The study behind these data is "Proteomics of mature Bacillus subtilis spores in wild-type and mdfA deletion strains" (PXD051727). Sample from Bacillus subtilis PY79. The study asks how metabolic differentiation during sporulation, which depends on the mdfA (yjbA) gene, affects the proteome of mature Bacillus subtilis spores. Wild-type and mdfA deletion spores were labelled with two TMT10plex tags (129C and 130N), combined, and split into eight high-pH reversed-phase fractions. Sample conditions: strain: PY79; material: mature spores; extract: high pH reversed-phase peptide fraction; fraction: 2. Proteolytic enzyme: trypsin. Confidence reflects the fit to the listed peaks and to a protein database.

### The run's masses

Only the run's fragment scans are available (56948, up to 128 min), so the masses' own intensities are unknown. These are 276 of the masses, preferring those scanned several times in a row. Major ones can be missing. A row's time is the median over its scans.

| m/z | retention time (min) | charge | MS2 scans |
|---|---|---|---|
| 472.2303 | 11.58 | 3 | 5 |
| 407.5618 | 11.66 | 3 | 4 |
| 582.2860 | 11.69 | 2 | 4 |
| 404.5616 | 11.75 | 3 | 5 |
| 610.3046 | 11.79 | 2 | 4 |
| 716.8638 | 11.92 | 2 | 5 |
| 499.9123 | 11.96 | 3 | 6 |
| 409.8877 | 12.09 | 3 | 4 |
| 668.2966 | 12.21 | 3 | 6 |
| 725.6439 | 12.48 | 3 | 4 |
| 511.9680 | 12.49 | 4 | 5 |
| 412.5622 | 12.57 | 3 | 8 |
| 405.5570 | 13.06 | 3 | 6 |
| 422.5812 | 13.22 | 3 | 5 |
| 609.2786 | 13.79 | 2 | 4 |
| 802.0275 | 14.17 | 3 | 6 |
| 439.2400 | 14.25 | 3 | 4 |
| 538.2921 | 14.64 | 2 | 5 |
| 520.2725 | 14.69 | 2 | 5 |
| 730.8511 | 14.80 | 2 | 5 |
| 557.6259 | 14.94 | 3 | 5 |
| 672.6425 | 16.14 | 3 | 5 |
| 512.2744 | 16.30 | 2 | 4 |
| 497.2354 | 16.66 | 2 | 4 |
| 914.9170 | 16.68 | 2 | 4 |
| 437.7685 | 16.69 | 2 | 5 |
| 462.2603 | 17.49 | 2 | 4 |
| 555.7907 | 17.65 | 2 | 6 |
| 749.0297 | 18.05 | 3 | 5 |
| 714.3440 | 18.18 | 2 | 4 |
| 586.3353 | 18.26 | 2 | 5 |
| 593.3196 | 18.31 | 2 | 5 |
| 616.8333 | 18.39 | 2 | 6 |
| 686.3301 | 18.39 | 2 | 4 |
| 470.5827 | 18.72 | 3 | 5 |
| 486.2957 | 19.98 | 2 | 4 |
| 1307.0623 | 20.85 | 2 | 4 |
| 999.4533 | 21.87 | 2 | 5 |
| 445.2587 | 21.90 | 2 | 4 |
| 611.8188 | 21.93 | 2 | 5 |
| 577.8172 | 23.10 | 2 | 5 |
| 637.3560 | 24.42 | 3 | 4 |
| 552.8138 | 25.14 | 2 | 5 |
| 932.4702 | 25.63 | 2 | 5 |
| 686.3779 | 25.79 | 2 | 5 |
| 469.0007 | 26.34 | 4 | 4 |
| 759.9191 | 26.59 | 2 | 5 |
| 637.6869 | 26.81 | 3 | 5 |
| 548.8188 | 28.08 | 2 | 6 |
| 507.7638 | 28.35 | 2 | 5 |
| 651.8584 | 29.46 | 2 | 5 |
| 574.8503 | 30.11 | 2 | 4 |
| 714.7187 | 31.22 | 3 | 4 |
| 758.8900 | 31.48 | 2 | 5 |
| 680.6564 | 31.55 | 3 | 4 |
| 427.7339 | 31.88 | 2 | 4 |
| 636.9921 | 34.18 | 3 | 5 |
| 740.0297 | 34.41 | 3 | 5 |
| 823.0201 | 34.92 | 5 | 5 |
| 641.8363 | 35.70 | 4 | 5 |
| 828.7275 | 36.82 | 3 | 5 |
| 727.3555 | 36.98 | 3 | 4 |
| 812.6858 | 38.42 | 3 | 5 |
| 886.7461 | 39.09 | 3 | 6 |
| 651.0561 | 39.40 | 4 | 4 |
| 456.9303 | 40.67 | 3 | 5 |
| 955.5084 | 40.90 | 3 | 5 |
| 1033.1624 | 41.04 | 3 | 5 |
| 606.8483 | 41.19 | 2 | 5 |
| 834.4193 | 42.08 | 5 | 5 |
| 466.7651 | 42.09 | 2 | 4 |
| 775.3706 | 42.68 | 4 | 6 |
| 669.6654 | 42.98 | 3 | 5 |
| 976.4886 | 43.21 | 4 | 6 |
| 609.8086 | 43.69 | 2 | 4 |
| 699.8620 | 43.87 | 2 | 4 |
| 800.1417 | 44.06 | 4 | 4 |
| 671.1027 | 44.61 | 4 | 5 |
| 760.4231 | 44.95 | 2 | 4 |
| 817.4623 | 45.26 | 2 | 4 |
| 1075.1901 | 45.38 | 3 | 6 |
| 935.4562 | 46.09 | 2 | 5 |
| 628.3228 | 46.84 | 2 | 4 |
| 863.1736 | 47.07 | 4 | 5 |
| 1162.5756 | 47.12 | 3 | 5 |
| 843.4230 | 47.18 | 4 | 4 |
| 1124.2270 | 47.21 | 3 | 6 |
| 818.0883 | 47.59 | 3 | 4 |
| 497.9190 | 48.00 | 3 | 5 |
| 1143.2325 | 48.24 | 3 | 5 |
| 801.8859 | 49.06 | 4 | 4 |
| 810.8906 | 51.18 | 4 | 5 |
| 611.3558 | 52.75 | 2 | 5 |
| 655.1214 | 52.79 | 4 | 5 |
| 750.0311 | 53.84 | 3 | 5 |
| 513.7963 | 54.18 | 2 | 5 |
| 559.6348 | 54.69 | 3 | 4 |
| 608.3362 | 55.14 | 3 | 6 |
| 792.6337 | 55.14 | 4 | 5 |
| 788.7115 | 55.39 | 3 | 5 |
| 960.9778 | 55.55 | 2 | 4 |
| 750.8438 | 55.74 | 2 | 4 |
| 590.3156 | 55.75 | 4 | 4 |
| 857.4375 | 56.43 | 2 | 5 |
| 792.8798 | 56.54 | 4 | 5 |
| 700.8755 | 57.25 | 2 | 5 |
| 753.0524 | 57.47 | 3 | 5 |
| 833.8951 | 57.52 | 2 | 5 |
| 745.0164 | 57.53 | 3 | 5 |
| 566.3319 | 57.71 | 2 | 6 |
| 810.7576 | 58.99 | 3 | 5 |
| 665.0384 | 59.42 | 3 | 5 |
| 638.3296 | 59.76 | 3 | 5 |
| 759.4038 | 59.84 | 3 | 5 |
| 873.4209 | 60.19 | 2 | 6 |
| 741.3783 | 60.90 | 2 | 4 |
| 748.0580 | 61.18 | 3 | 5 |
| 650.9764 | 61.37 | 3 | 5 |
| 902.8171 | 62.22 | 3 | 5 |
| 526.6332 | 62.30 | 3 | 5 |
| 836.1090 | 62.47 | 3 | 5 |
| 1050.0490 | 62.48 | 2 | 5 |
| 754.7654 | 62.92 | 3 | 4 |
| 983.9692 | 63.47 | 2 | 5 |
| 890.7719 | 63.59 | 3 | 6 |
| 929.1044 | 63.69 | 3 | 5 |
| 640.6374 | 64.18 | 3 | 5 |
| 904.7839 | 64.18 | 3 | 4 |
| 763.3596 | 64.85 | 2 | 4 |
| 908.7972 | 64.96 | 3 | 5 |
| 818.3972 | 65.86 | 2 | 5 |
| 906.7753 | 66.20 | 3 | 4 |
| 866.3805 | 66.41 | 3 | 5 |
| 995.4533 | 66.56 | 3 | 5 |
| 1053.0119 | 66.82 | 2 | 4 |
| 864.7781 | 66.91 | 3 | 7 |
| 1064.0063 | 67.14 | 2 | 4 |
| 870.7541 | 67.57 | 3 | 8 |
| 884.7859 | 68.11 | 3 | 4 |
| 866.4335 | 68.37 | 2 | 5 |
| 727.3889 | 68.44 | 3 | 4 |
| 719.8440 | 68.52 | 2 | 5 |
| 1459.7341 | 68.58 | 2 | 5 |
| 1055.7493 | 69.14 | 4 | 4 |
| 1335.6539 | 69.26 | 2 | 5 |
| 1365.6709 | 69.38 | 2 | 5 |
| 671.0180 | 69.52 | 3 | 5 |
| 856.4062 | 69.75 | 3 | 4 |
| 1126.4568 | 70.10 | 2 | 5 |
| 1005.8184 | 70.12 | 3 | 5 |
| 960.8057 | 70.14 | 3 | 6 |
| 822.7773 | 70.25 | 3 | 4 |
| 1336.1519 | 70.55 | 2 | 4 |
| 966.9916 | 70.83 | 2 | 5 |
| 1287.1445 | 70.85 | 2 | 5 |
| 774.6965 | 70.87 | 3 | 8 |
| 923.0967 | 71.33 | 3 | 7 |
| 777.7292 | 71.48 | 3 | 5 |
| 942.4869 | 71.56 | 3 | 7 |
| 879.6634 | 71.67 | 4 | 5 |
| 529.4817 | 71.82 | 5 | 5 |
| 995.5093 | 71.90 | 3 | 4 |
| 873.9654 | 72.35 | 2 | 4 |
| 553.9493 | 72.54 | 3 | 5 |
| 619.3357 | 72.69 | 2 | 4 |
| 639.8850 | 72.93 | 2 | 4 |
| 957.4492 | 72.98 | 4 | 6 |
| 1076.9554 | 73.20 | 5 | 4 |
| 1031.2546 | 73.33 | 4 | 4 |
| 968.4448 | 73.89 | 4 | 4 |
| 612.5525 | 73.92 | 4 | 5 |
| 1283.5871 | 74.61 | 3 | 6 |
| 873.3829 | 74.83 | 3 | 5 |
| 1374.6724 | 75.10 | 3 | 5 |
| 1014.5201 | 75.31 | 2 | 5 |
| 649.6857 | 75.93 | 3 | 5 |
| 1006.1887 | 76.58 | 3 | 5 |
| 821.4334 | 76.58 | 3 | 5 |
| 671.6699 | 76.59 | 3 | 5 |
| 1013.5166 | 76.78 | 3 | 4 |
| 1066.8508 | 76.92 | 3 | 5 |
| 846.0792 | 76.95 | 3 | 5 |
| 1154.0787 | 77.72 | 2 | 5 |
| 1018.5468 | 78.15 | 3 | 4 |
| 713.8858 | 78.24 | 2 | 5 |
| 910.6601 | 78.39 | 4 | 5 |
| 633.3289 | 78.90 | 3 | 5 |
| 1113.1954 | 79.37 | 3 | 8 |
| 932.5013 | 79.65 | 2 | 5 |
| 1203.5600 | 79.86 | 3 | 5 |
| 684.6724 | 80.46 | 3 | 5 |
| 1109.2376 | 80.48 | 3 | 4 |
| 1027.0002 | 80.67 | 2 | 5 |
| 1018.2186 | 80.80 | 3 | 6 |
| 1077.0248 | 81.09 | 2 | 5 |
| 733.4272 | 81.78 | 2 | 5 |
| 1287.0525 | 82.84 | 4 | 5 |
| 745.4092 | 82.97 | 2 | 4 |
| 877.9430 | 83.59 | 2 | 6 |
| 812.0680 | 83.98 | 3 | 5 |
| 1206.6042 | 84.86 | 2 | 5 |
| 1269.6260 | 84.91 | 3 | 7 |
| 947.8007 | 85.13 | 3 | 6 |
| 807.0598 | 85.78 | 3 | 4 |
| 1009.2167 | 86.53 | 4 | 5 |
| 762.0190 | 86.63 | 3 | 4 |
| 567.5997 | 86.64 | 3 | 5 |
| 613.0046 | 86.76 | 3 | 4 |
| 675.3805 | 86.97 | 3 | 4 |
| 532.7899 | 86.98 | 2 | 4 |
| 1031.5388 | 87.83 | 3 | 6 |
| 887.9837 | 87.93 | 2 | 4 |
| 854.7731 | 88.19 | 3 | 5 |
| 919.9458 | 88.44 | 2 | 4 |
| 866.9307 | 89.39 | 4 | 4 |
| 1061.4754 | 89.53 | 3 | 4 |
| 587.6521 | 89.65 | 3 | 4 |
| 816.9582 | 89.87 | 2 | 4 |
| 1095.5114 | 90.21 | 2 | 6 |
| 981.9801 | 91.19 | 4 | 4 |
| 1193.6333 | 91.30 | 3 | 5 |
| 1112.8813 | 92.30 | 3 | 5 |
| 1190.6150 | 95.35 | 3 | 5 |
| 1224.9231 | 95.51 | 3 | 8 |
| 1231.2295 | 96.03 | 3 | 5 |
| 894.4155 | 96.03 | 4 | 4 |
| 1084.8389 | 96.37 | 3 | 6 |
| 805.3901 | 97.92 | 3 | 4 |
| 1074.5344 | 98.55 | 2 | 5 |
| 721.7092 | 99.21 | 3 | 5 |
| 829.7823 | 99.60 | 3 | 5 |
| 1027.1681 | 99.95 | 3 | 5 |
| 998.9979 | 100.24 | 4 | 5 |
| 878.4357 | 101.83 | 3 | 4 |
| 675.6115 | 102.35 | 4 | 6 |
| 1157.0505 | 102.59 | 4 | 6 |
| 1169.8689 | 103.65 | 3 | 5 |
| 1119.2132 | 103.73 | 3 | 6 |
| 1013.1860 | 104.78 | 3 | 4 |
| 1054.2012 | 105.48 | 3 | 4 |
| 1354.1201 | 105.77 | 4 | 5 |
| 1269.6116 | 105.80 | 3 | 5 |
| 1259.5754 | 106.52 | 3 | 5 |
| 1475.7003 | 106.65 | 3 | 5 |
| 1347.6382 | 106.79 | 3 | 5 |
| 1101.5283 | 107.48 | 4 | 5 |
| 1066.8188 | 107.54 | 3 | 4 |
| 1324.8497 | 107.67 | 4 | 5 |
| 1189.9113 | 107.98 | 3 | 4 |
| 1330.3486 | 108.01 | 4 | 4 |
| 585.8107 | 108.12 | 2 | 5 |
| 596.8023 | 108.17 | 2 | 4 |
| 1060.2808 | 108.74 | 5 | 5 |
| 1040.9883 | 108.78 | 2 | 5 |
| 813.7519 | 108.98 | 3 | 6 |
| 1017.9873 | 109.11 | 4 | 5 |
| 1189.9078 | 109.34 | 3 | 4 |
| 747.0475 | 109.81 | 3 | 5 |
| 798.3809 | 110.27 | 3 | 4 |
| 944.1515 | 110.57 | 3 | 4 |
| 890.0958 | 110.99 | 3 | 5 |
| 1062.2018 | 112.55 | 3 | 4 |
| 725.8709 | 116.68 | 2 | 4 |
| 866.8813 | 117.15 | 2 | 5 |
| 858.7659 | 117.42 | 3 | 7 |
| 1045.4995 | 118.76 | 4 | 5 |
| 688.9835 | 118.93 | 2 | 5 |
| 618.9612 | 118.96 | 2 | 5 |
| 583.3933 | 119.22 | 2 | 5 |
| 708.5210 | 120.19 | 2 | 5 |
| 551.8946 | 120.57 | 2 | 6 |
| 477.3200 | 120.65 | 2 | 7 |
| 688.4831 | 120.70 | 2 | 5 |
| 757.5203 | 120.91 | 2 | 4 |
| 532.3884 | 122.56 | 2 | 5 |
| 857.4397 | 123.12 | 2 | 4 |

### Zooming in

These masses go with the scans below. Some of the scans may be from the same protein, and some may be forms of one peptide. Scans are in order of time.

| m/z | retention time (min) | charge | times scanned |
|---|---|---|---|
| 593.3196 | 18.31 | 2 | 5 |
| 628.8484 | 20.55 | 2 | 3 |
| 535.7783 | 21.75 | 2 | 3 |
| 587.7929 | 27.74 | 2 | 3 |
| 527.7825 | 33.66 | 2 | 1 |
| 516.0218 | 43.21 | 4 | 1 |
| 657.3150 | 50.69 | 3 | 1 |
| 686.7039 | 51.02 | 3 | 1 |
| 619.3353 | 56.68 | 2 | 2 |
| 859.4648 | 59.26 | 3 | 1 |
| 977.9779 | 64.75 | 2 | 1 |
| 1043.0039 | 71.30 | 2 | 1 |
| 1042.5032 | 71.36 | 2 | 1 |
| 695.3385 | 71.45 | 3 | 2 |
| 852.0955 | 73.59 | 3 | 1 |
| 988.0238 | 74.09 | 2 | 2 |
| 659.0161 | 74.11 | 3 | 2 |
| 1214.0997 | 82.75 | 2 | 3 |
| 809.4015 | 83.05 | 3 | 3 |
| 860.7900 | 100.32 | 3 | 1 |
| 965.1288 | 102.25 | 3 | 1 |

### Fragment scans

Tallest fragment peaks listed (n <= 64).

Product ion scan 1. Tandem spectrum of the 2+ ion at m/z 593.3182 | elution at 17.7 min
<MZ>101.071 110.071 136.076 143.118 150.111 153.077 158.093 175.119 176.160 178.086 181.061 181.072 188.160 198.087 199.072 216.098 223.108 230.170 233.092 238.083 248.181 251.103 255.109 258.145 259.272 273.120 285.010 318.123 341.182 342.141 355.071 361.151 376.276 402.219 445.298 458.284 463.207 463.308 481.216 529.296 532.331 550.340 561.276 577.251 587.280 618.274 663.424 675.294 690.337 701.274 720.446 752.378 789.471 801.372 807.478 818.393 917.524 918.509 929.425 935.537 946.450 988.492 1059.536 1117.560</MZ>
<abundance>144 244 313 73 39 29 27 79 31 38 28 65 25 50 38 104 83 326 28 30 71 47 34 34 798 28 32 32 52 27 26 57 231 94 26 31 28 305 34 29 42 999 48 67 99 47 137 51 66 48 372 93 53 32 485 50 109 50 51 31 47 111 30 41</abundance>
Interpreted peaks: y1 (376.28), y2 (463.31), y3 (550.34), y4 (663.42), y5 (720.45), y6 (807.48), y7 (935.54), b2 (251.10), y2-H2O (445.30), y3-H2O (532.33), y6-H2O (789.47), y7-H2O (917.52), y7-NH3 (918.51), b2-H2O (233.09), b3-H2O (361.15), a2 (223.11), internal SQ-H2O (198.09), internal SQ (216.10), internal QSG-H2O (255.11), internal SGI (258.15), internal QSG (273.12), imm. Q (101.07), imm. Y (136.08), whole tag (230.17)
Ranked matches: {"YSQSGISSK[+229.1629]": "very strong, 99%"}
Protein: Uncharacterized protein YtzH (ytzH, O32066)

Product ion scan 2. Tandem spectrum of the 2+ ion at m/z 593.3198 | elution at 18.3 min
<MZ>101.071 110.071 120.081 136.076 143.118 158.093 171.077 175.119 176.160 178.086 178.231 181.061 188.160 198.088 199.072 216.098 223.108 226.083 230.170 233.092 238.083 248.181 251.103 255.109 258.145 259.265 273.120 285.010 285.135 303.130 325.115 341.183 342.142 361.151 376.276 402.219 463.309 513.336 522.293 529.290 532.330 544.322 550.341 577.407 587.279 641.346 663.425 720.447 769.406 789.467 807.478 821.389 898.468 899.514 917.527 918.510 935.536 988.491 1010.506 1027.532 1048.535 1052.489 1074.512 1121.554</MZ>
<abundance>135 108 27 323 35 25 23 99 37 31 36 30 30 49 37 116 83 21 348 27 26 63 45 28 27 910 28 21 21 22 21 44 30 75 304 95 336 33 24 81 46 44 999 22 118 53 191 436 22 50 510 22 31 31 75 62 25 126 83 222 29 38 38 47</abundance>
The same precursor as scan 1. Shared peaks include scan 1's b2, y1, y2, y3, y4, y5, y6 and y7.
Interpreted peaks: y1 (376.28), y2 (463.31), y3 (550.34), y4 (663.43), y5 (720.45), y6 (807.48), y7 (935.54), b2 (251.10), y3-H2O (532.33), y6-H2O (789.47), y7-H2O (917.53), y7-NH3 (918.51), b2-H2O (233.09), b3-H2O (361.15), a2 (223.11), internal SQ-H2O (198.09), internal SQ (216.10), internal QSG-H2O (255.11), internal SGI (258.15), internal QSG (273.12), internal SQS (303.13), imm. Q (101.07), imm. Y (136.08), whole tag (230.17)
Ranked matches: {"YSQSGISSK[+229.1629]": "very strong, 99%"}
Protein: Uncharacterized protein YtzH (ytzH, O32066)

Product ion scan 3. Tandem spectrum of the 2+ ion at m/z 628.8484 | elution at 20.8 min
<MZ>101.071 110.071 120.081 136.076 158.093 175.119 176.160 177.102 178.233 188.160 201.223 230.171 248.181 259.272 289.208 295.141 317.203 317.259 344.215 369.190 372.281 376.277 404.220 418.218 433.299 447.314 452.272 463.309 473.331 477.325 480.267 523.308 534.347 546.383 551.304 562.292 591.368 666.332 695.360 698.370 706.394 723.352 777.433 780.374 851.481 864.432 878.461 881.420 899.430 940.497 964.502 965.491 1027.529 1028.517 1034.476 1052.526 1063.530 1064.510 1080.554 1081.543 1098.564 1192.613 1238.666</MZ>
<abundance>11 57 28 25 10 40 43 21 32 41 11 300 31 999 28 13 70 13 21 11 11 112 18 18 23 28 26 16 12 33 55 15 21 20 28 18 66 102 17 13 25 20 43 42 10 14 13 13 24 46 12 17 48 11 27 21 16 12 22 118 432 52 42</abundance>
Interpreted peaks: y1 (376.28), y2 (433.30), y3 (534.35), y5 (777.43), y6 (940.50), b1 (317.20), b2 (480.27), b4 (723.35), b6 (881.42), a1 (289.21), a2 (452.27), a4 (695.36), imm. Y (136.08), whole tag (230.17)
Ranked matches: {"[+229.1629]-SYNETGK[+229.1629]": "strong, 90%"}
Protein: Replicative helicase loader DnaI (dnaI, P06567)

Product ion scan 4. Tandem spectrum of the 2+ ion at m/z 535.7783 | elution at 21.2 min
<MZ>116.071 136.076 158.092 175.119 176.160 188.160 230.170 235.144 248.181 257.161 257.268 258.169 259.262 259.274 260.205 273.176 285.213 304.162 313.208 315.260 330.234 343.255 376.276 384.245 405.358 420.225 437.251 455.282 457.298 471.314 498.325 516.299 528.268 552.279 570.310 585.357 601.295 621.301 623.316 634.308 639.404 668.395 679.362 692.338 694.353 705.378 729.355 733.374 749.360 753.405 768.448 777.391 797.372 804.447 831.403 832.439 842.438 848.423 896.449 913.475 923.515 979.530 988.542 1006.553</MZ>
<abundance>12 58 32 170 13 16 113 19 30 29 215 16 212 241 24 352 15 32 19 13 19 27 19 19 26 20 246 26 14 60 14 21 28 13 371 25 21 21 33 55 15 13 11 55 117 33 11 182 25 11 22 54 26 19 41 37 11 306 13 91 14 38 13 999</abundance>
Interpreted peaks: y1 (175.12), y3 (437.25), y4 (552.28), y5 (623.32), y6 (694.35), b4 (634.31), b5 (797.37), b6 (896.45), y1-NH3 (158.09), y2-NH3 (257.16), y3-NH3 (420.23), b2-CH4SO (384.25), b3-CH4SO (455.28), b4-CH4SO (570.31), b5-CH4SO (733.37), b6-CH4SO (832.44), imm. Y (136.08), whole tag (230.17)
Ranked matches: {"[+229.1629]-M[+15.9949]AADYVR": "very strong, 99%"}
Protein: Inner spore coat protein H (cotH, Q45535)

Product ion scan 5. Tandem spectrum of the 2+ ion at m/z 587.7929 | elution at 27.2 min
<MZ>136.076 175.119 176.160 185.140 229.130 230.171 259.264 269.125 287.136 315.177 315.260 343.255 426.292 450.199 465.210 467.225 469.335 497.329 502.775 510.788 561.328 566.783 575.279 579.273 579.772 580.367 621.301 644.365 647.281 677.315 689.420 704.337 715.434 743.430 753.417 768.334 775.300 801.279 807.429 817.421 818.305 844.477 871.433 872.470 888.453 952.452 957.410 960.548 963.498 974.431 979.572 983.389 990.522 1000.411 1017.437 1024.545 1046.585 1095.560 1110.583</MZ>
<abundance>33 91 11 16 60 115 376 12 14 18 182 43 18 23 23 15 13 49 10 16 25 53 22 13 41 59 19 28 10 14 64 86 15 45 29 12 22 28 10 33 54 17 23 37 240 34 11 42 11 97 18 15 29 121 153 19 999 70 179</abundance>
Interpreted peaks: y1 (175.12), y3 (467.23), b1 (343.26), b3 (561.33), b5 (871.43), y2-NH3 (287.14), y3-NH3 (450.20), y5-CH4SO (621.30), y6-CH4SO (768.33), b2-CH4SO (426.29), b3-CH4SO (497.33), b4-CH4SO (644.37), b5-CH4SO (807.43), a1 (315.26), imm. Y (136.08), whole tag (230.17)
Ranked matches: {"[+229.1629]-IM[+15.9949]AM[+15.9949]YER": "strong, 90%"}
Protein: Inner spore coat protein H (cotH, Q45535)

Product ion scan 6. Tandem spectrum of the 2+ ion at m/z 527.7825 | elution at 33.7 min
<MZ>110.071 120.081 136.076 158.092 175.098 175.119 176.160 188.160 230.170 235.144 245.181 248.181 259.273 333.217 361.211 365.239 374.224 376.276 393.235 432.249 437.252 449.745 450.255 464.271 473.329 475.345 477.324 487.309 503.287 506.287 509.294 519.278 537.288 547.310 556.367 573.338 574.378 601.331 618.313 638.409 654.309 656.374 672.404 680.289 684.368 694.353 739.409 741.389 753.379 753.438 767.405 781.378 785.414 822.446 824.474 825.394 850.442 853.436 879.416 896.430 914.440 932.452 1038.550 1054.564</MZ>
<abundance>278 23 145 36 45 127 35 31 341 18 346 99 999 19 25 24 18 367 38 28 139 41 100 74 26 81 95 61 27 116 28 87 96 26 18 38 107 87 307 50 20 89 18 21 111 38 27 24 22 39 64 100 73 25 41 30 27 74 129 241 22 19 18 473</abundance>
Relative to scan 4, this peptide measures about 15.99 Da lighter. Shared peaks include that scan's y1, y3 and y6. Moved by the same mass: scan 4's b4 to 618.31, b5 to 781.38.
Interpreted peaks: y1 (175.12), y3 (437.25), y6 (694.35), b1 (361.21), b2 (432.25), b3 (503.29), b4 (618.31), b5 (781.38), y1-NH3 (158.09), a1 (333.22), a5 (753.38), precursor (1054.56), imm. Y (136.08), whole tag (230.17)
Ranked matches: {"[+229.1629]-MAADYVR": "very strong, 99%"}
Protein: Inner spore coat protein H (cotH, Q45535)

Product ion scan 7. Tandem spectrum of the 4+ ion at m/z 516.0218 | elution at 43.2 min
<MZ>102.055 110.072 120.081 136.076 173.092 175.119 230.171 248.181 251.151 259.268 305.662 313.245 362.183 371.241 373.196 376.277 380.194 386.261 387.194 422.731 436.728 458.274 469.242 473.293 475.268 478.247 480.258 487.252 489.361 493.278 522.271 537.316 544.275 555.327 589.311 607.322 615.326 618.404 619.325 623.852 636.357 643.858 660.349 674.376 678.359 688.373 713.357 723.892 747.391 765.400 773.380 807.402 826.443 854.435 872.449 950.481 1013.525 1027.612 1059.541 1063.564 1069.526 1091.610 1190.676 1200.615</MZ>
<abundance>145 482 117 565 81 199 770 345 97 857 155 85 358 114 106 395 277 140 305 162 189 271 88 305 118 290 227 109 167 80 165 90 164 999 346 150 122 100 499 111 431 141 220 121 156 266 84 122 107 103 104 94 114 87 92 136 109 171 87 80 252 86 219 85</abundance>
Interpreted peaks: y1 (175.12), y4 (522.27), y5 (619.33), y7 (1091.61), b3 (380.19), b4 (493.28), b5 (607.32), b6 (678.36), b7 (807.40), y3-CH4SO (371.24), y4-CH4SO (458.27), y5-CH4SO (555.33), y7-CH4SO (1027.61), y8-CH4SO (1190.68), b3-H2O (362.18), b4-H2O (475.27), b5-H2O (589.31), b6-H2O (660.35), a1 (102.06), internal YK[+229.1629]D (636.36), internal EYK[+229.1629]D (765.40), imm. H (110.07), imm. Y (136.08), whole tag (230.17)
Ranked matches: {"EIHLNAEYK[+229.1629]DPSLM[+15.9949]R": "very strong, 99%"}
Protein: Inner spore coat protein H (cotH, Q45535)

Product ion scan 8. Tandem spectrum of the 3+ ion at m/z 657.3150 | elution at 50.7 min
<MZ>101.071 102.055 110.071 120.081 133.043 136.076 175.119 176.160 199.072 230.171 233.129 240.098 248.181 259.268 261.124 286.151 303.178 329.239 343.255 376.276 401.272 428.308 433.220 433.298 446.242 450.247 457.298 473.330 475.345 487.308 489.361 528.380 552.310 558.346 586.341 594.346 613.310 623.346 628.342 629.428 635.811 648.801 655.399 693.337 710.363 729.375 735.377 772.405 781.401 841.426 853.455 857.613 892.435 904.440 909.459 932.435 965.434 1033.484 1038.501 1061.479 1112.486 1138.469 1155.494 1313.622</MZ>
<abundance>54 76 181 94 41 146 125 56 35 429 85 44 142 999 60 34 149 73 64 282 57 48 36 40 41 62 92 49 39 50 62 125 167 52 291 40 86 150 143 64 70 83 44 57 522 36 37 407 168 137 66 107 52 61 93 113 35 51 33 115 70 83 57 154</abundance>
Interpreted peaks: y1 (175.12), y2 (303.18), y3 (450.25), y4 (613.31), y5 (710.36), y6 (781.40), y7 (909.46), y8 (1038.50), b1 (343.26), b2 (457.30), b3 (586.34), b5 (772.41), b6 (932.44), b7 (1061.48), y2-NH3 (286.15), y3-NH3 (433.22), y5-NH3 (693.34), y7-NH3 (892.44), a3 (558.35), a6 (904.44), a7 (1033.48), imm. Q (101.07), imm. E (102.06), imm. F (120.08), imm. C(cam) (133.04), imm. Y (136.08), whole tag (230.17)
Ranked matches: {"[+229.1629]-LNEADC[+57.0215]EQAPYFQR": "very strong, 99%"}
Protein: Sporulation-control protein spo0M (spo0M, P71088)

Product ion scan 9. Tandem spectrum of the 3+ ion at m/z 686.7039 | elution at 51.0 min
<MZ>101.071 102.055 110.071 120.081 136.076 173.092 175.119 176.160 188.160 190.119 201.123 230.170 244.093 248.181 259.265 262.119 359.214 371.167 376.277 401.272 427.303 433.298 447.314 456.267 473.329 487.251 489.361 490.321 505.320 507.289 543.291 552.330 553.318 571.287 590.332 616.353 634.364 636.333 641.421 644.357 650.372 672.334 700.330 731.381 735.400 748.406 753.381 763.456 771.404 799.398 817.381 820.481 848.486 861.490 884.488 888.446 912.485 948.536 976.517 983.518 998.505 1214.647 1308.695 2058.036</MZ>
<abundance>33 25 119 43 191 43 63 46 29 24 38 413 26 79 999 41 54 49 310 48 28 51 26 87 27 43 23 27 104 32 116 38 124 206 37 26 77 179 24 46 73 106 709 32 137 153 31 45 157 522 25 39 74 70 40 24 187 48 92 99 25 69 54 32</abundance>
Interpreted peaks: y1 (376.28), y2 (505.32), y3 (634.36), y4 (748.41), y5 (861.49), y6 (976.52), b3 (571.29), b4 (700.33), b5 (799.40), b6 (912.49), b7 (983.52), y3-H2O (616.35), y4-NH3 (731.38), b3-CH4SO (507.29), b4-CH4SO (636.33), b5-CH4SO (735.40), b6-CH4SO (848.49), a3 (543.29), a4 (672.33), a5 (771.40), a6 (884.49), internal NE (244.09), imm. E (102.06), imm. H (110.07), whole tag (230.17)
Ranked matches: {"[+229.1629]-M[+15.9949]GHEVLAVDINEEK[+229.1629]": "very strong, 99%"}
Protein: Ktr system potassium uptake protein A (ktrA, O32080)

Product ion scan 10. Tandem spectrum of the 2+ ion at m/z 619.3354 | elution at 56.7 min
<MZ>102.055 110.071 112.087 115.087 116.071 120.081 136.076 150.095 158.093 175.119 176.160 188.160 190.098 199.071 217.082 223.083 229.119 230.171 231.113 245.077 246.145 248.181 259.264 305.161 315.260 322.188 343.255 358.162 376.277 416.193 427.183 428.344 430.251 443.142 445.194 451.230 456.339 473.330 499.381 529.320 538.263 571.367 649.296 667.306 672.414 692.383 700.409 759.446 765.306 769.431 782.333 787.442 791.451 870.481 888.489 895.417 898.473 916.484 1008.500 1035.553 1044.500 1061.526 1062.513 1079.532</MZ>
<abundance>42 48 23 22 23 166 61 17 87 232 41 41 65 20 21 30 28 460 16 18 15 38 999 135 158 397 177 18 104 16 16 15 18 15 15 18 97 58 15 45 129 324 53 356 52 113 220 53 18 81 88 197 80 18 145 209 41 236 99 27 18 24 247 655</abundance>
Interpreted peaks: y1 (175.12), y2 (322.19), y3 (451.23), y4 (538.26), y5 (667.31), y6 (782.33), y7 (895.42), b1 (343.26), b2 (456.34), b3 (571.37), b4 (700.41), b5 (787.44), b6 (916.48), y1-NH3 (158.09), y2-NH3 (305.16), y5-H2O (649.30), y6-NH3 (765.31), b5-H2O (769.43), b6-H2O (898.47), a1 (315.26), a2 (428.34), a4 (672.41), a5 (759.45), a6 (888.49), internal ES-H2O (199.07), internal ES (217.08), internal LD (229.12), internal DE (245.08), internal LDE (358.16), internal LDES (445.19), imm. E (102.06), imm. R-NH3 (112.09), imm. F (120.08), whole tag (230.17)
Ranked matches: {"[+229.1629]-ILDESEFR": "very strong, 99%"}
Protein: Inner spore coat protein H (cotH, Q45535)

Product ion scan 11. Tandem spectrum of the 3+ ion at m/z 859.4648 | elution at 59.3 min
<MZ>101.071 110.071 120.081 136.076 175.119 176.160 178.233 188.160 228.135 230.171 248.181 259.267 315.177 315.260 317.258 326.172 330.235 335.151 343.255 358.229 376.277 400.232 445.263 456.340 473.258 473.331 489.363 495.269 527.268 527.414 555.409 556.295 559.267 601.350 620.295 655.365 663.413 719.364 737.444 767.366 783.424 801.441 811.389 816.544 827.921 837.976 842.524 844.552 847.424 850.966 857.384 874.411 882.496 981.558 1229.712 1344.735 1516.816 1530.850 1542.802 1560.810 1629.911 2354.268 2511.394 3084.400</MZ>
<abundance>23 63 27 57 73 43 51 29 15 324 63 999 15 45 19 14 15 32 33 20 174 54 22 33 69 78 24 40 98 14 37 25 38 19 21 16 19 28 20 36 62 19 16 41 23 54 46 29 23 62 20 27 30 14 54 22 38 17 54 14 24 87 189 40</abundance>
Interpreted peaks: y1 (175.12), y3 (400.23), y8 (1229.71), y9 (1344.74), y11 (1530.85), y12 (1629.91), b1 (358.23), b2 (473.26), b3 (620.30), b4 (719.36), b5 (847.42), b3-CH4SO (556.30), b4-CH4SO (655.37), b5-CH4SO (783.42), b6-CH4SO (882.50), b7-CH4SO (981.56), a1 (330.24), a2 (445.26), imm. Q (101.07), whole tag (230.17)
Ranked matches: {"[+229.1629]-QDM[+15.9949]VQVVSVDELTK[+229.1629]EPQR isolated at M+1": "strong, 90%"}
Protein: Menaquinol:cytochrome c reductase iron-sulfur subunit (qcrA, P46911)

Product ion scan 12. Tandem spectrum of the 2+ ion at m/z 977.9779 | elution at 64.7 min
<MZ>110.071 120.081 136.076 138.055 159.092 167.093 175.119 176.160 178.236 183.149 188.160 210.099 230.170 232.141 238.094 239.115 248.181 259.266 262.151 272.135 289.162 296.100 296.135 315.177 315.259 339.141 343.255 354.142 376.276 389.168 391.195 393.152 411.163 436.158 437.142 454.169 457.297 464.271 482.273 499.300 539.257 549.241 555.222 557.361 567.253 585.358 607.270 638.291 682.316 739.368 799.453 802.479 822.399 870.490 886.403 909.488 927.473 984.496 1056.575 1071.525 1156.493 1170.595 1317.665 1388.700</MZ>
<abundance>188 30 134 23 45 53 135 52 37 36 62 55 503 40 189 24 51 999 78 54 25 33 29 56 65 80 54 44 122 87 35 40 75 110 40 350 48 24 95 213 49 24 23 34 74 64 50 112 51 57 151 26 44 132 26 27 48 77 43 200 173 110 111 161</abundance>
Interpreted peaks: y1 (175.12), y2 (262.15), y3 (391.20), y5 (607.27), y9 (1156.49), b1 (343.26), b2 (457.30), b3 (585.36), b5 (799.45), b6 (870.49), b7 (1056.58), a1 (315.26), a3 (557.36), imm. Y (136.08), imm. W (159.09), whole tag (230.17)
Ranked matches: {"[+229.1629]-INQVDAWYESEESR": "strong, 90%"}
Protein: Menaquinol:cytochrome c reductase iron-sulfur subunit (qcrA, P46911)

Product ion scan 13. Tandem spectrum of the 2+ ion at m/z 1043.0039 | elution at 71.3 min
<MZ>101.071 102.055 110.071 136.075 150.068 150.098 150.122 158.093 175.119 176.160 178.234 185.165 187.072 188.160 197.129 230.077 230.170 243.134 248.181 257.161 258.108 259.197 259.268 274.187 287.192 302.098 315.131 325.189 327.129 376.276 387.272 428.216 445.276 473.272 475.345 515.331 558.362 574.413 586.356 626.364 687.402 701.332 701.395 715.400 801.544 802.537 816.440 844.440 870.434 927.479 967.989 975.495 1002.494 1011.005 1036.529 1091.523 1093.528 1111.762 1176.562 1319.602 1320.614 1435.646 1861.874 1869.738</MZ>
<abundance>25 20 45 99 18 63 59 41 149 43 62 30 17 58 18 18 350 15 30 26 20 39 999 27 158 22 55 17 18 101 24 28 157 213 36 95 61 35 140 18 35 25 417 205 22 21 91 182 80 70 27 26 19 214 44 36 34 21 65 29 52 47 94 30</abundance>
Interpreted peaks: y1 (175.12), y2 (274.19), y3 (387.27), y4 (515.33), y6 (701.40), y9 (1093.53), b1 (287.19), b2 (473.27), b3 (586.36), b4 (715.40), b5 (844.44), y1-NH3 (158.09), y2-NH3 (257.16), y5-H2O (626.36), y10-CH4SO (1176.56), b6-CH4SO (927.48), a1 (259.20), a2 (445.28), a3 (558.36), a4 (687.40), a5 (816.44), internal DGE (302.10), internal GEQ (315.13), internal GEQL (428.22), imm. Q (101.07), imm. E (102.06), imm. Y (136.08), whole tag (230.17)
Ranked matches: {"[+229.1629]-GWLEEM[+15.9949]YNDGEQLVR isolated at M+1": "very strong, 99%"}
Protein: Sporulation-control protein spo0M (spo0M, P71088)

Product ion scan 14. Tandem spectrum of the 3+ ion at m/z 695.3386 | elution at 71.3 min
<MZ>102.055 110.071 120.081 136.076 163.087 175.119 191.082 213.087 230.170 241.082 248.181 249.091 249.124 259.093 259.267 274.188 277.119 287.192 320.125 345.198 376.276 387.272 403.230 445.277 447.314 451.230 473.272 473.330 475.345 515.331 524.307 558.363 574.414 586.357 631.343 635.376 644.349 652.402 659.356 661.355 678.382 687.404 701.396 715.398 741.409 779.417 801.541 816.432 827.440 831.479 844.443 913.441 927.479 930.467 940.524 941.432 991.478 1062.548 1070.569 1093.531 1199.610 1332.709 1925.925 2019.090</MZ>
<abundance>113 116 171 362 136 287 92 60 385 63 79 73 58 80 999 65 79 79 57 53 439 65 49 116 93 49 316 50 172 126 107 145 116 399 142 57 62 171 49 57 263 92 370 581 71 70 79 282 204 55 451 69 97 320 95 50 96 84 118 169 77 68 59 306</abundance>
Interpreted peaks: y1 (175.12), y2 (274.19), y3 (387.27), y4 (515.33), y6 (701.40), y8 (930.47), y9 (1093.53), b1 (287.19), b2 (473.27), b3 (586.36), b4 (715.40), b5 (844.44), b6 (991.48), y8-NH3 (913.44), b6-CH4SO (927.48), a2 (445.28), a3 (558.36), a4 (687.40), internal EE-H2O (241.08), internal EE (259.09), imm. E (102.06), imm. Y (136.08), whole tag (230.17)
Ranked matches: {"[+229.1629]-GWLEEM[+15.9949]YNDGEQLVR": "very strong, 99%"}
Protein: Sporulation-control protein spo0M (spo0M, P71088)

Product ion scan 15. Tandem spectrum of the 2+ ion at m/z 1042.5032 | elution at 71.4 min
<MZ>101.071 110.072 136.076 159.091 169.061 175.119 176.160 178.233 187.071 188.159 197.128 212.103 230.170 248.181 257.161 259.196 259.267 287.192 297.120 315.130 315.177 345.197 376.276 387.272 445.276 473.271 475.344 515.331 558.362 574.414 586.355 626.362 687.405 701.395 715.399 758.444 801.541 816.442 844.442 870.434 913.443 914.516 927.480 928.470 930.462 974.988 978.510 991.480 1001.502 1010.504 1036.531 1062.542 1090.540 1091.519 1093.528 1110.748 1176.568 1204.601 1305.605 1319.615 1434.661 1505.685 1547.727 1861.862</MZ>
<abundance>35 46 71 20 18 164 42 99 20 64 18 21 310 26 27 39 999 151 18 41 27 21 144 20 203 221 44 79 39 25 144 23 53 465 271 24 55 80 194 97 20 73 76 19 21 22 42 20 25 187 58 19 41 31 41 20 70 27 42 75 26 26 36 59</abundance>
Same neutral mass as scan 14, at another charge and at about the same time. Recurring here: that scan's b5, b6, y1, y3, y4, y6, y8 and y9.
Interpreted peaks: y1 (175.12), y3 (387.27), y4 (515.33), y6 (701.40), y8 (930.46), y9 (1093.53), b1 (287.19), b2 (473.27), b3 (586.36), b4 (715.40), b5 (844.44), b6 (991.48), y2-NH3 (257.16), y5-H2O (626.36), y8-NH3 (913.44), y10-CH4SO (1176.57), y11-CH4SO (1305.61), y13-CH4SO (1547.73), b6-CH4SO (927.48), b7-CH4SO (1090.54), b9-CH4SO (1319.62), b11-CH4SO (1505.69), a1 (259.20), a2 (445.28), a3 (558.36), a4 (687.41), a5 (816.44), precursor-CH4SO 2+ (1010.50), internal GE-H2O (169.06), internal GE (187.07), internal GEQ-H2O (297.12), internal GEQ (315.13), imm. Q (101.07), imm. Y (136.08), imm. W (159.09), whole tag (230.17)
Ranked matches: {"[+229.1629]-GWLEEM[+15.9949]YNDGEQLVR": "very strong, 99%"}
Protein: Sporulation-control protein spo0M (spo0M, P71088)

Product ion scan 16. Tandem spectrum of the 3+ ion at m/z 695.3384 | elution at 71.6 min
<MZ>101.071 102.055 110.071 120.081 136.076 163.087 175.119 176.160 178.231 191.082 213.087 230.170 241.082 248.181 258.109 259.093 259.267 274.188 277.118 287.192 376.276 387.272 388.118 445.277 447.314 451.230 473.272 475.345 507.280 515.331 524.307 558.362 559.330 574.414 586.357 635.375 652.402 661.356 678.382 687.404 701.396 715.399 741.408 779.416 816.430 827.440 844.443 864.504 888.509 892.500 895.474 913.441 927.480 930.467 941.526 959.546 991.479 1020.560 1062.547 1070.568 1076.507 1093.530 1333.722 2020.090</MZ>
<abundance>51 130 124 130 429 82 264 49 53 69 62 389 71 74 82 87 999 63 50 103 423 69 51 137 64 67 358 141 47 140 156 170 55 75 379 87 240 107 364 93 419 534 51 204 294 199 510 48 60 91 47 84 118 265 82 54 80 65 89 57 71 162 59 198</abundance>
The same precursor as scan 14 and at about the same time. The peaks in common include scan 14's b6, y1, y2, y3, y4, y6, y8 and y9.
Interpreted peaks: y1 (175.12), y2 (274.19), y3 (387.27), y4 (515.33), y6 (701.40), y7 (816.43), y8 (930.47), y9 (1093.53), b1 (287.19), b2 (473.27), b3 (586.36), b4 (715.40), b5 (844.44), b6 (991.48), y8-NH3 (913.44), y9-NH3 (1076.51), b6-CH4SO (927.48), a2 (445.28), a3 (558.36), a4 (687.40), internal EE-H2O (241.08), internal EQ (258.11), internal EE (259.09), imm. Q (101.07), imm. E (102.06), imm. Y (136.08), whole tag (230.17)
Ranked matches: {"[+229.1629]-GWLEEM[+15.9949]YNDGEQLVR": "very strong, 99%"}
Protein: Sporulation-control protein spo0M (spo0M, P71088)

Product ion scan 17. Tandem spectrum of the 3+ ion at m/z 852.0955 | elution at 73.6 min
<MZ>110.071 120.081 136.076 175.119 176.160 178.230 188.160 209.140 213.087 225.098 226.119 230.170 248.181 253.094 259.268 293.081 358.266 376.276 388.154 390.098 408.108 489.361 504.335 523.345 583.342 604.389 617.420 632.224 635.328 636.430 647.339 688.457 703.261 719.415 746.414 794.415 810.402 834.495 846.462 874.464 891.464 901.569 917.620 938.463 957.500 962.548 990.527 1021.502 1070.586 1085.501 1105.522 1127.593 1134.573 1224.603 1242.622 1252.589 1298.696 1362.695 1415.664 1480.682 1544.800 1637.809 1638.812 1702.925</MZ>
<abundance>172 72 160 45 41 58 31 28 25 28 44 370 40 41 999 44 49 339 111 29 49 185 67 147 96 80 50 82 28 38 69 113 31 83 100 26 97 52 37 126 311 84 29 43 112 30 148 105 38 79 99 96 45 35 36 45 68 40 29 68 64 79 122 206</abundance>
Interpreted peaks: y1 (376.28), y2 (523.35), y3 (636.43), b8 (1105.52), b9 (1252.59), b10 (1415.66), y1-H2O (358.27), y5-CH4SO (834.50), y6-CH4SO (962.55), a9 (1224.60), imm. F (120.08), imm. Y (136.08), whole tag (230.17)
Ranked matches: {"K[+229.1629]TGTEEDDFYLQDM[+15.9949]IFK[+229.1629]": "moderate, 70%", "[+229.1629]-KTGTEEDDFYLQDM[+15.9949]IFK[+229.1629]": "very weak, 15%"}
Same sequence; the site is what is uncertain.
Protein: Inner spore coat protein H (cotH, Q45535)

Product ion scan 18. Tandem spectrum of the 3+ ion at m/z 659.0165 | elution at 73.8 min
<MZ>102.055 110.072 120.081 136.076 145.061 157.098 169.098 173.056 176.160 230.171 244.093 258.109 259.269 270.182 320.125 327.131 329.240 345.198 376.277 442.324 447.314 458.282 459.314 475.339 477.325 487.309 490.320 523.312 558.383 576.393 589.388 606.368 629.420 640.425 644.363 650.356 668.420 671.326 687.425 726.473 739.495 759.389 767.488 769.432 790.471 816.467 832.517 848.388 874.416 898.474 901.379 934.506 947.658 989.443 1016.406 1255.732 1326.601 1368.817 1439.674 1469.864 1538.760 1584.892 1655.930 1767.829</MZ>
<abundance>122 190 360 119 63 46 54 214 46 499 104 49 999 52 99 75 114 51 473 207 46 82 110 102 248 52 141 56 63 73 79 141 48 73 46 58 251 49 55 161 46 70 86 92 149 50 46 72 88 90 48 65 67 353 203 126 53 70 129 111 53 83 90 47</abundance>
Interpreted peaks: y1 (376.28), y2 (523.31), y5 (790.47), b1 (345.20), b2 (458.28), b3 (644.36), b4 (759.39), b5 (874.42), b6 (989.44), y2-CH4SO (459.31), y3-CH4SO (558.38), y4-CH4SO (629.42), y5-CH4SO (726.47), whole tag (230.17)
Ranked matches: {"[+229.1629]-DIWDDDPVPAVM[+15.9949]K[+229.1629]": "very strong, 99%"}
Protein: Inner spore coat protein H (cotH, Q45535)

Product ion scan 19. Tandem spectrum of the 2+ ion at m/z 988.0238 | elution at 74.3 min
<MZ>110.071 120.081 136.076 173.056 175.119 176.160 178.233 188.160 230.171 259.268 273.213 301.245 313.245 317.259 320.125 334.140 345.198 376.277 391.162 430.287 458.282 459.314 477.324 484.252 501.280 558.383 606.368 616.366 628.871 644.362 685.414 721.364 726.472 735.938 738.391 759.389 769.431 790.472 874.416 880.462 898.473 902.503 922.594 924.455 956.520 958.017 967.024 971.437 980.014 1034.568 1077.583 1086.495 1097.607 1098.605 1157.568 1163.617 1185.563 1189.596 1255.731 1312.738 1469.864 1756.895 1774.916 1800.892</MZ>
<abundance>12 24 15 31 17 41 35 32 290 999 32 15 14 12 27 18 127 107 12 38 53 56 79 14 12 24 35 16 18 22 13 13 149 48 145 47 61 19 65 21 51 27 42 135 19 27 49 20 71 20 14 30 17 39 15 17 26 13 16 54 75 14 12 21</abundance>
The same neutral mass as scan 18, at another charge. The peaks in common include scan 18's b1, b2, b3, b4, b5, y1 and y5.
Interpreted peaks: y1 (376.28), y5 (790.47), b1 (345.20), b2 (458.28), b3 (644.36), b4 (759.39), b5 (874.42), b7 (1086.50), b8 (1185.56), y2-CH4SO (459.31), y3-CH4SO (558.38), y5-CH4SO (726.47), y7-CH4SO (922.59), b6-H2O (971.44), a2 (430.29), a3 (616.37), a8 (1157.57), whole tag (230.17)
Ranked matches: {"[+229.1629]-DIWDDDPVPAVM[+15.9949]K[+229.1629]": "strong, 90%"}
Protein: Inner spore coat protein H (cotH, Q45535)

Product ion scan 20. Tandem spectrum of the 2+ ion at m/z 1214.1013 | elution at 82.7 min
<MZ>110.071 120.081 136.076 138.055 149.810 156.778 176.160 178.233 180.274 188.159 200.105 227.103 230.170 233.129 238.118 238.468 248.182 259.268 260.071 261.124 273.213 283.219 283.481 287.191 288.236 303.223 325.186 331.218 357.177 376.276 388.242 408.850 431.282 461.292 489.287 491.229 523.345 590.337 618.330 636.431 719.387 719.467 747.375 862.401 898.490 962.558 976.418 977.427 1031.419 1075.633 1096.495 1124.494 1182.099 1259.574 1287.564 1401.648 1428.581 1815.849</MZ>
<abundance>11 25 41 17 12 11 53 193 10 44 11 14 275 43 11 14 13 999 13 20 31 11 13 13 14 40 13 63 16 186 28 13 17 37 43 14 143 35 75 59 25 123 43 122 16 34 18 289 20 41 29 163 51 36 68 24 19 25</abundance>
Interpreted peaks: y1 (376.28), y2 (523.35), y3 (636.43), y5 (898.49), b1 (331.22), b2 (388.24), b3 (489.29), b4 (618.33), b5 (747.38), b6 (862.40), b7 (977.43), b8 (1124.49), b9 (1287.56), y4-CH4SO (719.47), y6-CH4SO (962.56), y7-CH4SO (1075.63), a1 (303.22), a3 (461.29), a4 (590.34), a8 (1096.50), internal LQD (357.18), imm. F (120.08), imm. Y (136.08), whole tag (230.17)
Ranked matches: {"[+229.1629]-TGTEEDDFYLQDM[+15.9949]IFK[+229.1629] isolated at M+1": "very strong, 99%"}
Protein: Inner spore coat protein H (cotH, Q45535)

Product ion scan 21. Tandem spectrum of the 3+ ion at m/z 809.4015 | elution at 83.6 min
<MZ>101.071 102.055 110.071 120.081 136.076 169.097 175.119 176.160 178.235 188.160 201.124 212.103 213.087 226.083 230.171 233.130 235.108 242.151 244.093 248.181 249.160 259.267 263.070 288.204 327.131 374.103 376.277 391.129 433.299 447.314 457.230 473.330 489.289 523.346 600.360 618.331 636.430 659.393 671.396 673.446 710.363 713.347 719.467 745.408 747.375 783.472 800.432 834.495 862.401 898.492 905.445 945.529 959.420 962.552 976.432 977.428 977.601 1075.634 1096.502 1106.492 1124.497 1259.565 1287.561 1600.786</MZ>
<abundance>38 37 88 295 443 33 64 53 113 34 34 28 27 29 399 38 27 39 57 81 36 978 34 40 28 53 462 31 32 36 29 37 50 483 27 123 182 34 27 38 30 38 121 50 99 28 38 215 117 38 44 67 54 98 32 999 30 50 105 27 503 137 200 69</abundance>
Interpreted peaks: y1 (376.28), y2 (523.35), y3 (636.43), y4 (783.47), y5 (898.49), b3 (489.29), b4 (618.33), b5 (747.38), b6 (862.40), b7 (977.43), b8 (1124.50), b9 (1287.56), y4-CH4SO (719.47), y5-CH4SO (834.50), y6-CH4SO (962.55), y7-CH4SO (1075.63), b7-H2O (959.42), b8-H2O (1106.49), a8 (1096.50), a9 (1259.57), internal LQ (242.15), internal QD (244.09), internal DM[+15.9949] (263.07), internal QDM[+15.9949] (391.13), imm. Q (101.07), imm. E (102.06), imm. F (120.08), imm. Y (136.08), whole tag (230.17)
Ranked matches: {"[+229.1629]-TGTEEDDFYLQDM[+15.9949]IFK[+229.1629]": "very strong, 99%"}
Protein: Inner spore coat protein H (cotH, Q45535)

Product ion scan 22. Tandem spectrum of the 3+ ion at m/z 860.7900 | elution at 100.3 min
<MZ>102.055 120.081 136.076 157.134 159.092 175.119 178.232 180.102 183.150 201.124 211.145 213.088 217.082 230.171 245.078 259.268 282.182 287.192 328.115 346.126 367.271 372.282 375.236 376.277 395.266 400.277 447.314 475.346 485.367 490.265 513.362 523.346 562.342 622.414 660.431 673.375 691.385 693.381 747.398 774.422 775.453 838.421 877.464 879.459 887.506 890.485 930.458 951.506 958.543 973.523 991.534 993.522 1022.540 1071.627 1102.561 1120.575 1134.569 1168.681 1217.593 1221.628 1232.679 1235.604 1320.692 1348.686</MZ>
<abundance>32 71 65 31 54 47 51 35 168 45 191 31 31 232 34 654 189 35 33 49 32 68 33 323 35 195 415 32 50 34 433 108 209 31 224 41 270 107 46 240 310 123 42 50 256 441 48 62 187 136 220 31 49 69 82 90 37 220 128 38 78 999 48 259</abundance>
Interpreted peaks: y1 (376.28), y2 (447.31), y3 (562.34), y4 (691.39), y5 (838.42), y6 (951.51), y7 (1022.54), y9 (1232.68), b1 (287.19), b2 (400.28), b3 (513.36), b4 (660.43), b5 (775.45), b6 (890.49), b7 (991.53), b8 (1120.58), b9 (1235.60), b10 (1348.69), y4-H2O (673.38), y5-CH4SO (774.42), y6-CH4SO (887.51), y7-CH4SO (958.54), y8-CH4SO (1071.63), y9-CH4SO (1168.68), b7-H2O (973.52), b8-H2O (1102.56), b9-H2O (1217.59), a2 (372.28), a3 (485.37), a10 (1320.69), internal LP-CO (183.15), internal LP (211.15), internal DT (217.08), internal ED (245.08), internal PLA (282.18), internal DTE-H2O (328.12), internal DTE (346.13), internal LPLA (395.27), imm. E (102.06), imm. F (120.08), whole tag (230.17)
Ranked matches: {"[+229.1629]-GLIFDDTEDLPLAIM[+15.9949]EDAK[+229.1629]": "very strong, 99%"}
Protein: Putative ring-cleaving dioxygenase MhqE (mhqE, O34543)
Probable second peptide in the scan: [+229.1629]-ATYQWLIDISDDPDLNDSLR (3+), giving y1 (175.12), y3 (375.24), y4 (490.27), b4 (693.38), b5 (879.46)

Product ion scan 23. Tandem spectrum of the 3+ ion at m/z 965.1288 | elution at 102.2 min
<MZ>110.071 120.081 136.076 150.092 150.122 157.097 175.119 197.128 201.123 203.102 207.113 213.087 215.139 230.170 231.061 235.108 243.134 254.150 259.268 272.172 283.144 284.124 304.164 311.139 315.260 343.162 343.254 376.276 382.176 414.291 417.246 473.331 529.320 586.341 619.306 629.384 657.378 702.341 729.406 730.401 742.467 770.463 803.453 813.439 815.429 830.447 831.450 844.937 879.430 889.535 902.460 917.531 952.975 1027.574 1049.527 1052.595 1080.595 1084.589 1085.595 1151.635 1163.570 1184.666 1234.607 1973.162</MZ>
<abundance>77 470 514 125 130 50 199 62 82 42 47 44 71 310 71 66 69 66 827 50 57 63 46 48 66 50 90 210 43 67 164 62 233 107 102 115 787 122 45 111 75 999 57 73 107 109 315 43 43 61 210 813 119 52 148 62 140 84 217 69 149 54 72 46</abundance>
Interpreted peaks: y1 (175.12), y2 (304.16), y3 (417.25), y5 (619.31), y7 (879.43), b1 (343.25), b2 (414.29), b3 (529.32), b4 (586.34), b5 (657.38), b6 (770.46), b7 (917.53), b8 (1080.60), b9 (1151.64), y6-CH4SO (702.34), y7-CH4SO (815.43), y8-CH4SO (902.46), y9-CH4SO (1049.53), y10-CH4SO (1163.57), y11-CH4SO (1234.61), a1 (315.26), a5 (629.38), a6 (742.47), a7 (889.54), a8 (1052.60), internal SL (201.12), internal YA-CO (207.11), internal LE-CO (215.14), internal DD (231.06), internal YA (235.11), internal LE (243.13), internal FY-CO (283.14), internal FY (311.14), internal FYA (382.18), imm. F (120.08), imm. Y (136.08), whole tag (230.17)
Ranked matches: {"[+229.1629]-LADGAIFYAVDDDANFSLM[+15.9949]SDLER": "very strong, 99%"}
Protein: Inner spore coat protein H (cotH, Q45535)

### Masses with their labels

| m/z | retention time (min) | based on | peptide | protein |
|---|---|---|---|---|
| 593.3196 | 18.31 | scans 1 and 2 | YSQSGISSK[+229.1629] | ytzH |
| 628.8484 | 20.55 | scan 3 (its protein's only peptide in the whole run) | [+229.1629]-SYNETGK[+229.1629] | dnaI (rests on one peptide) |
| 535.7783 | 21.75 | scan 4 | [+229.1629]-M[+15.9949]AADYVR | cotH |
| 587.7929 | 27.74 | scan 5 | [+229.1629]-IM[+15.9949]AM[+15.9949]YER | cotH |
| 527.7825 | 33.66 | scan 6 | [+229.1629]-MAADYVR | cotH |
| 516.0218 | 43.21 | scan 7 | EIHLNAEYK[+229.1629]DPSLM[+15.9949]R | cotH |
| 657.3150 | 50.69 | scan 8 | [+229.1629]-LNEADC[+57.0215]EQAPYFQR | spo0M |
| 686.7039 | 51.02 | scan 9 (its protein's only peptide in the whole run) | [+229.1629]-M[+15.9949]GHEVLAVDINEEK[+229.1629] | ktrA (rests on one peptide) |
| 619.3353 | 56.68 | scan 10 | [+229.1629]-ILDESEFR | cotH |
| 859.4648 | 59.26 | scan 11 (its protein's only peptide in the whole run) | [+229.1629]-QDM[+15.9949]VQVVSVDELTK[+229.1629]EPQR isolated at M+1 | qcrA (rests on one peptide) |
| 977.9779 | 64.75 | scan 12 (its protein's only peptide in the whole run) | [+229.1629]-INQVDAWYESEESR | qcrA (rests on one peptide) |
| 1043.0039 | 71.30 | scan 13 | [+229.1629]-GWLEEM[+15.9949]YNDGEQLVR isolated at M+1 | spo0M |
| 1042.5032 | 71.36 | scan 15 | [+229.1629]-GWLEEM[+15.9949]YNDGEQLVR | spo0M |
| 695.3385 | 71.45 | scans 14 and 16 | [+229.1629]-GWLEEM[+15.9949]YNDGEQLVR | spo0M |
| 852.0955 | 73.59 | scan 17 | K[+229.1629]TGTEEDDFYLQDM[+15.9949]IFK[+229.1629] (site uncertain) | cotH |
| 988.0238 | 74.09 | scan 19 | [+229.1629]-DIWDDDPVPAVM[+15.9949]K[+229.1629] | cotH |
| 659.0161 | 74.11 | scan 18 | [+229.1629]-DIWDDDPVPAVM[+15.9949]K[+229.1629] | cotH |
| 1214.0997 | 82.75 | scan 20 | [+229.1629]-TGTEEDDFYLQDM[+15.9949]IFK[+229.1629] isolated at M+1 | cotH |
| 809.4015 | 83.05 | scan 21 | [+229.1629]-TGTEEDDFYLQDM[+15.9949]IFK[+229.1629] | cotH |
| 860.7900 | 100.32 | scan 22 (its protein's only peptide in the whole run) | [+229.1629]-GLIFDDTEDLPLAIM[+15.9949]EDAK[+229.1629] | mhqE (rests on one peptide) |
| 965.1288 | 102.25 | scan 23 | [+229.1629]-LADGAIFYAVDDDANFSLM[+15.9949]SDLER | cotH |

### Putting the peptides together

- Scans 4, 5, 6, 7, 10, 17, 18, 19, 20, 21 and 23: 8 peptides of Inner spore coat protein H (cotH, Q45535). These scans cover residues 25-37, 77-91, 140-163, 176-192, 265-271, 282-289 and 313-319 of its 362 residues.
- Scans 8, 13, 14, 15 and 16: 2 peptides of Sporulation-control protein spo0M (spo0M, P71088). These scans cover residues 154-167 and 217-231 of its 258 residues.
- Scans 11 and 12: 2 peptides of Menaquinol:cytochrome c reductase iron-sulfur subunit (qcrA, P46911). These scans cover residues 47-64 and 69-82 of its 167 residues.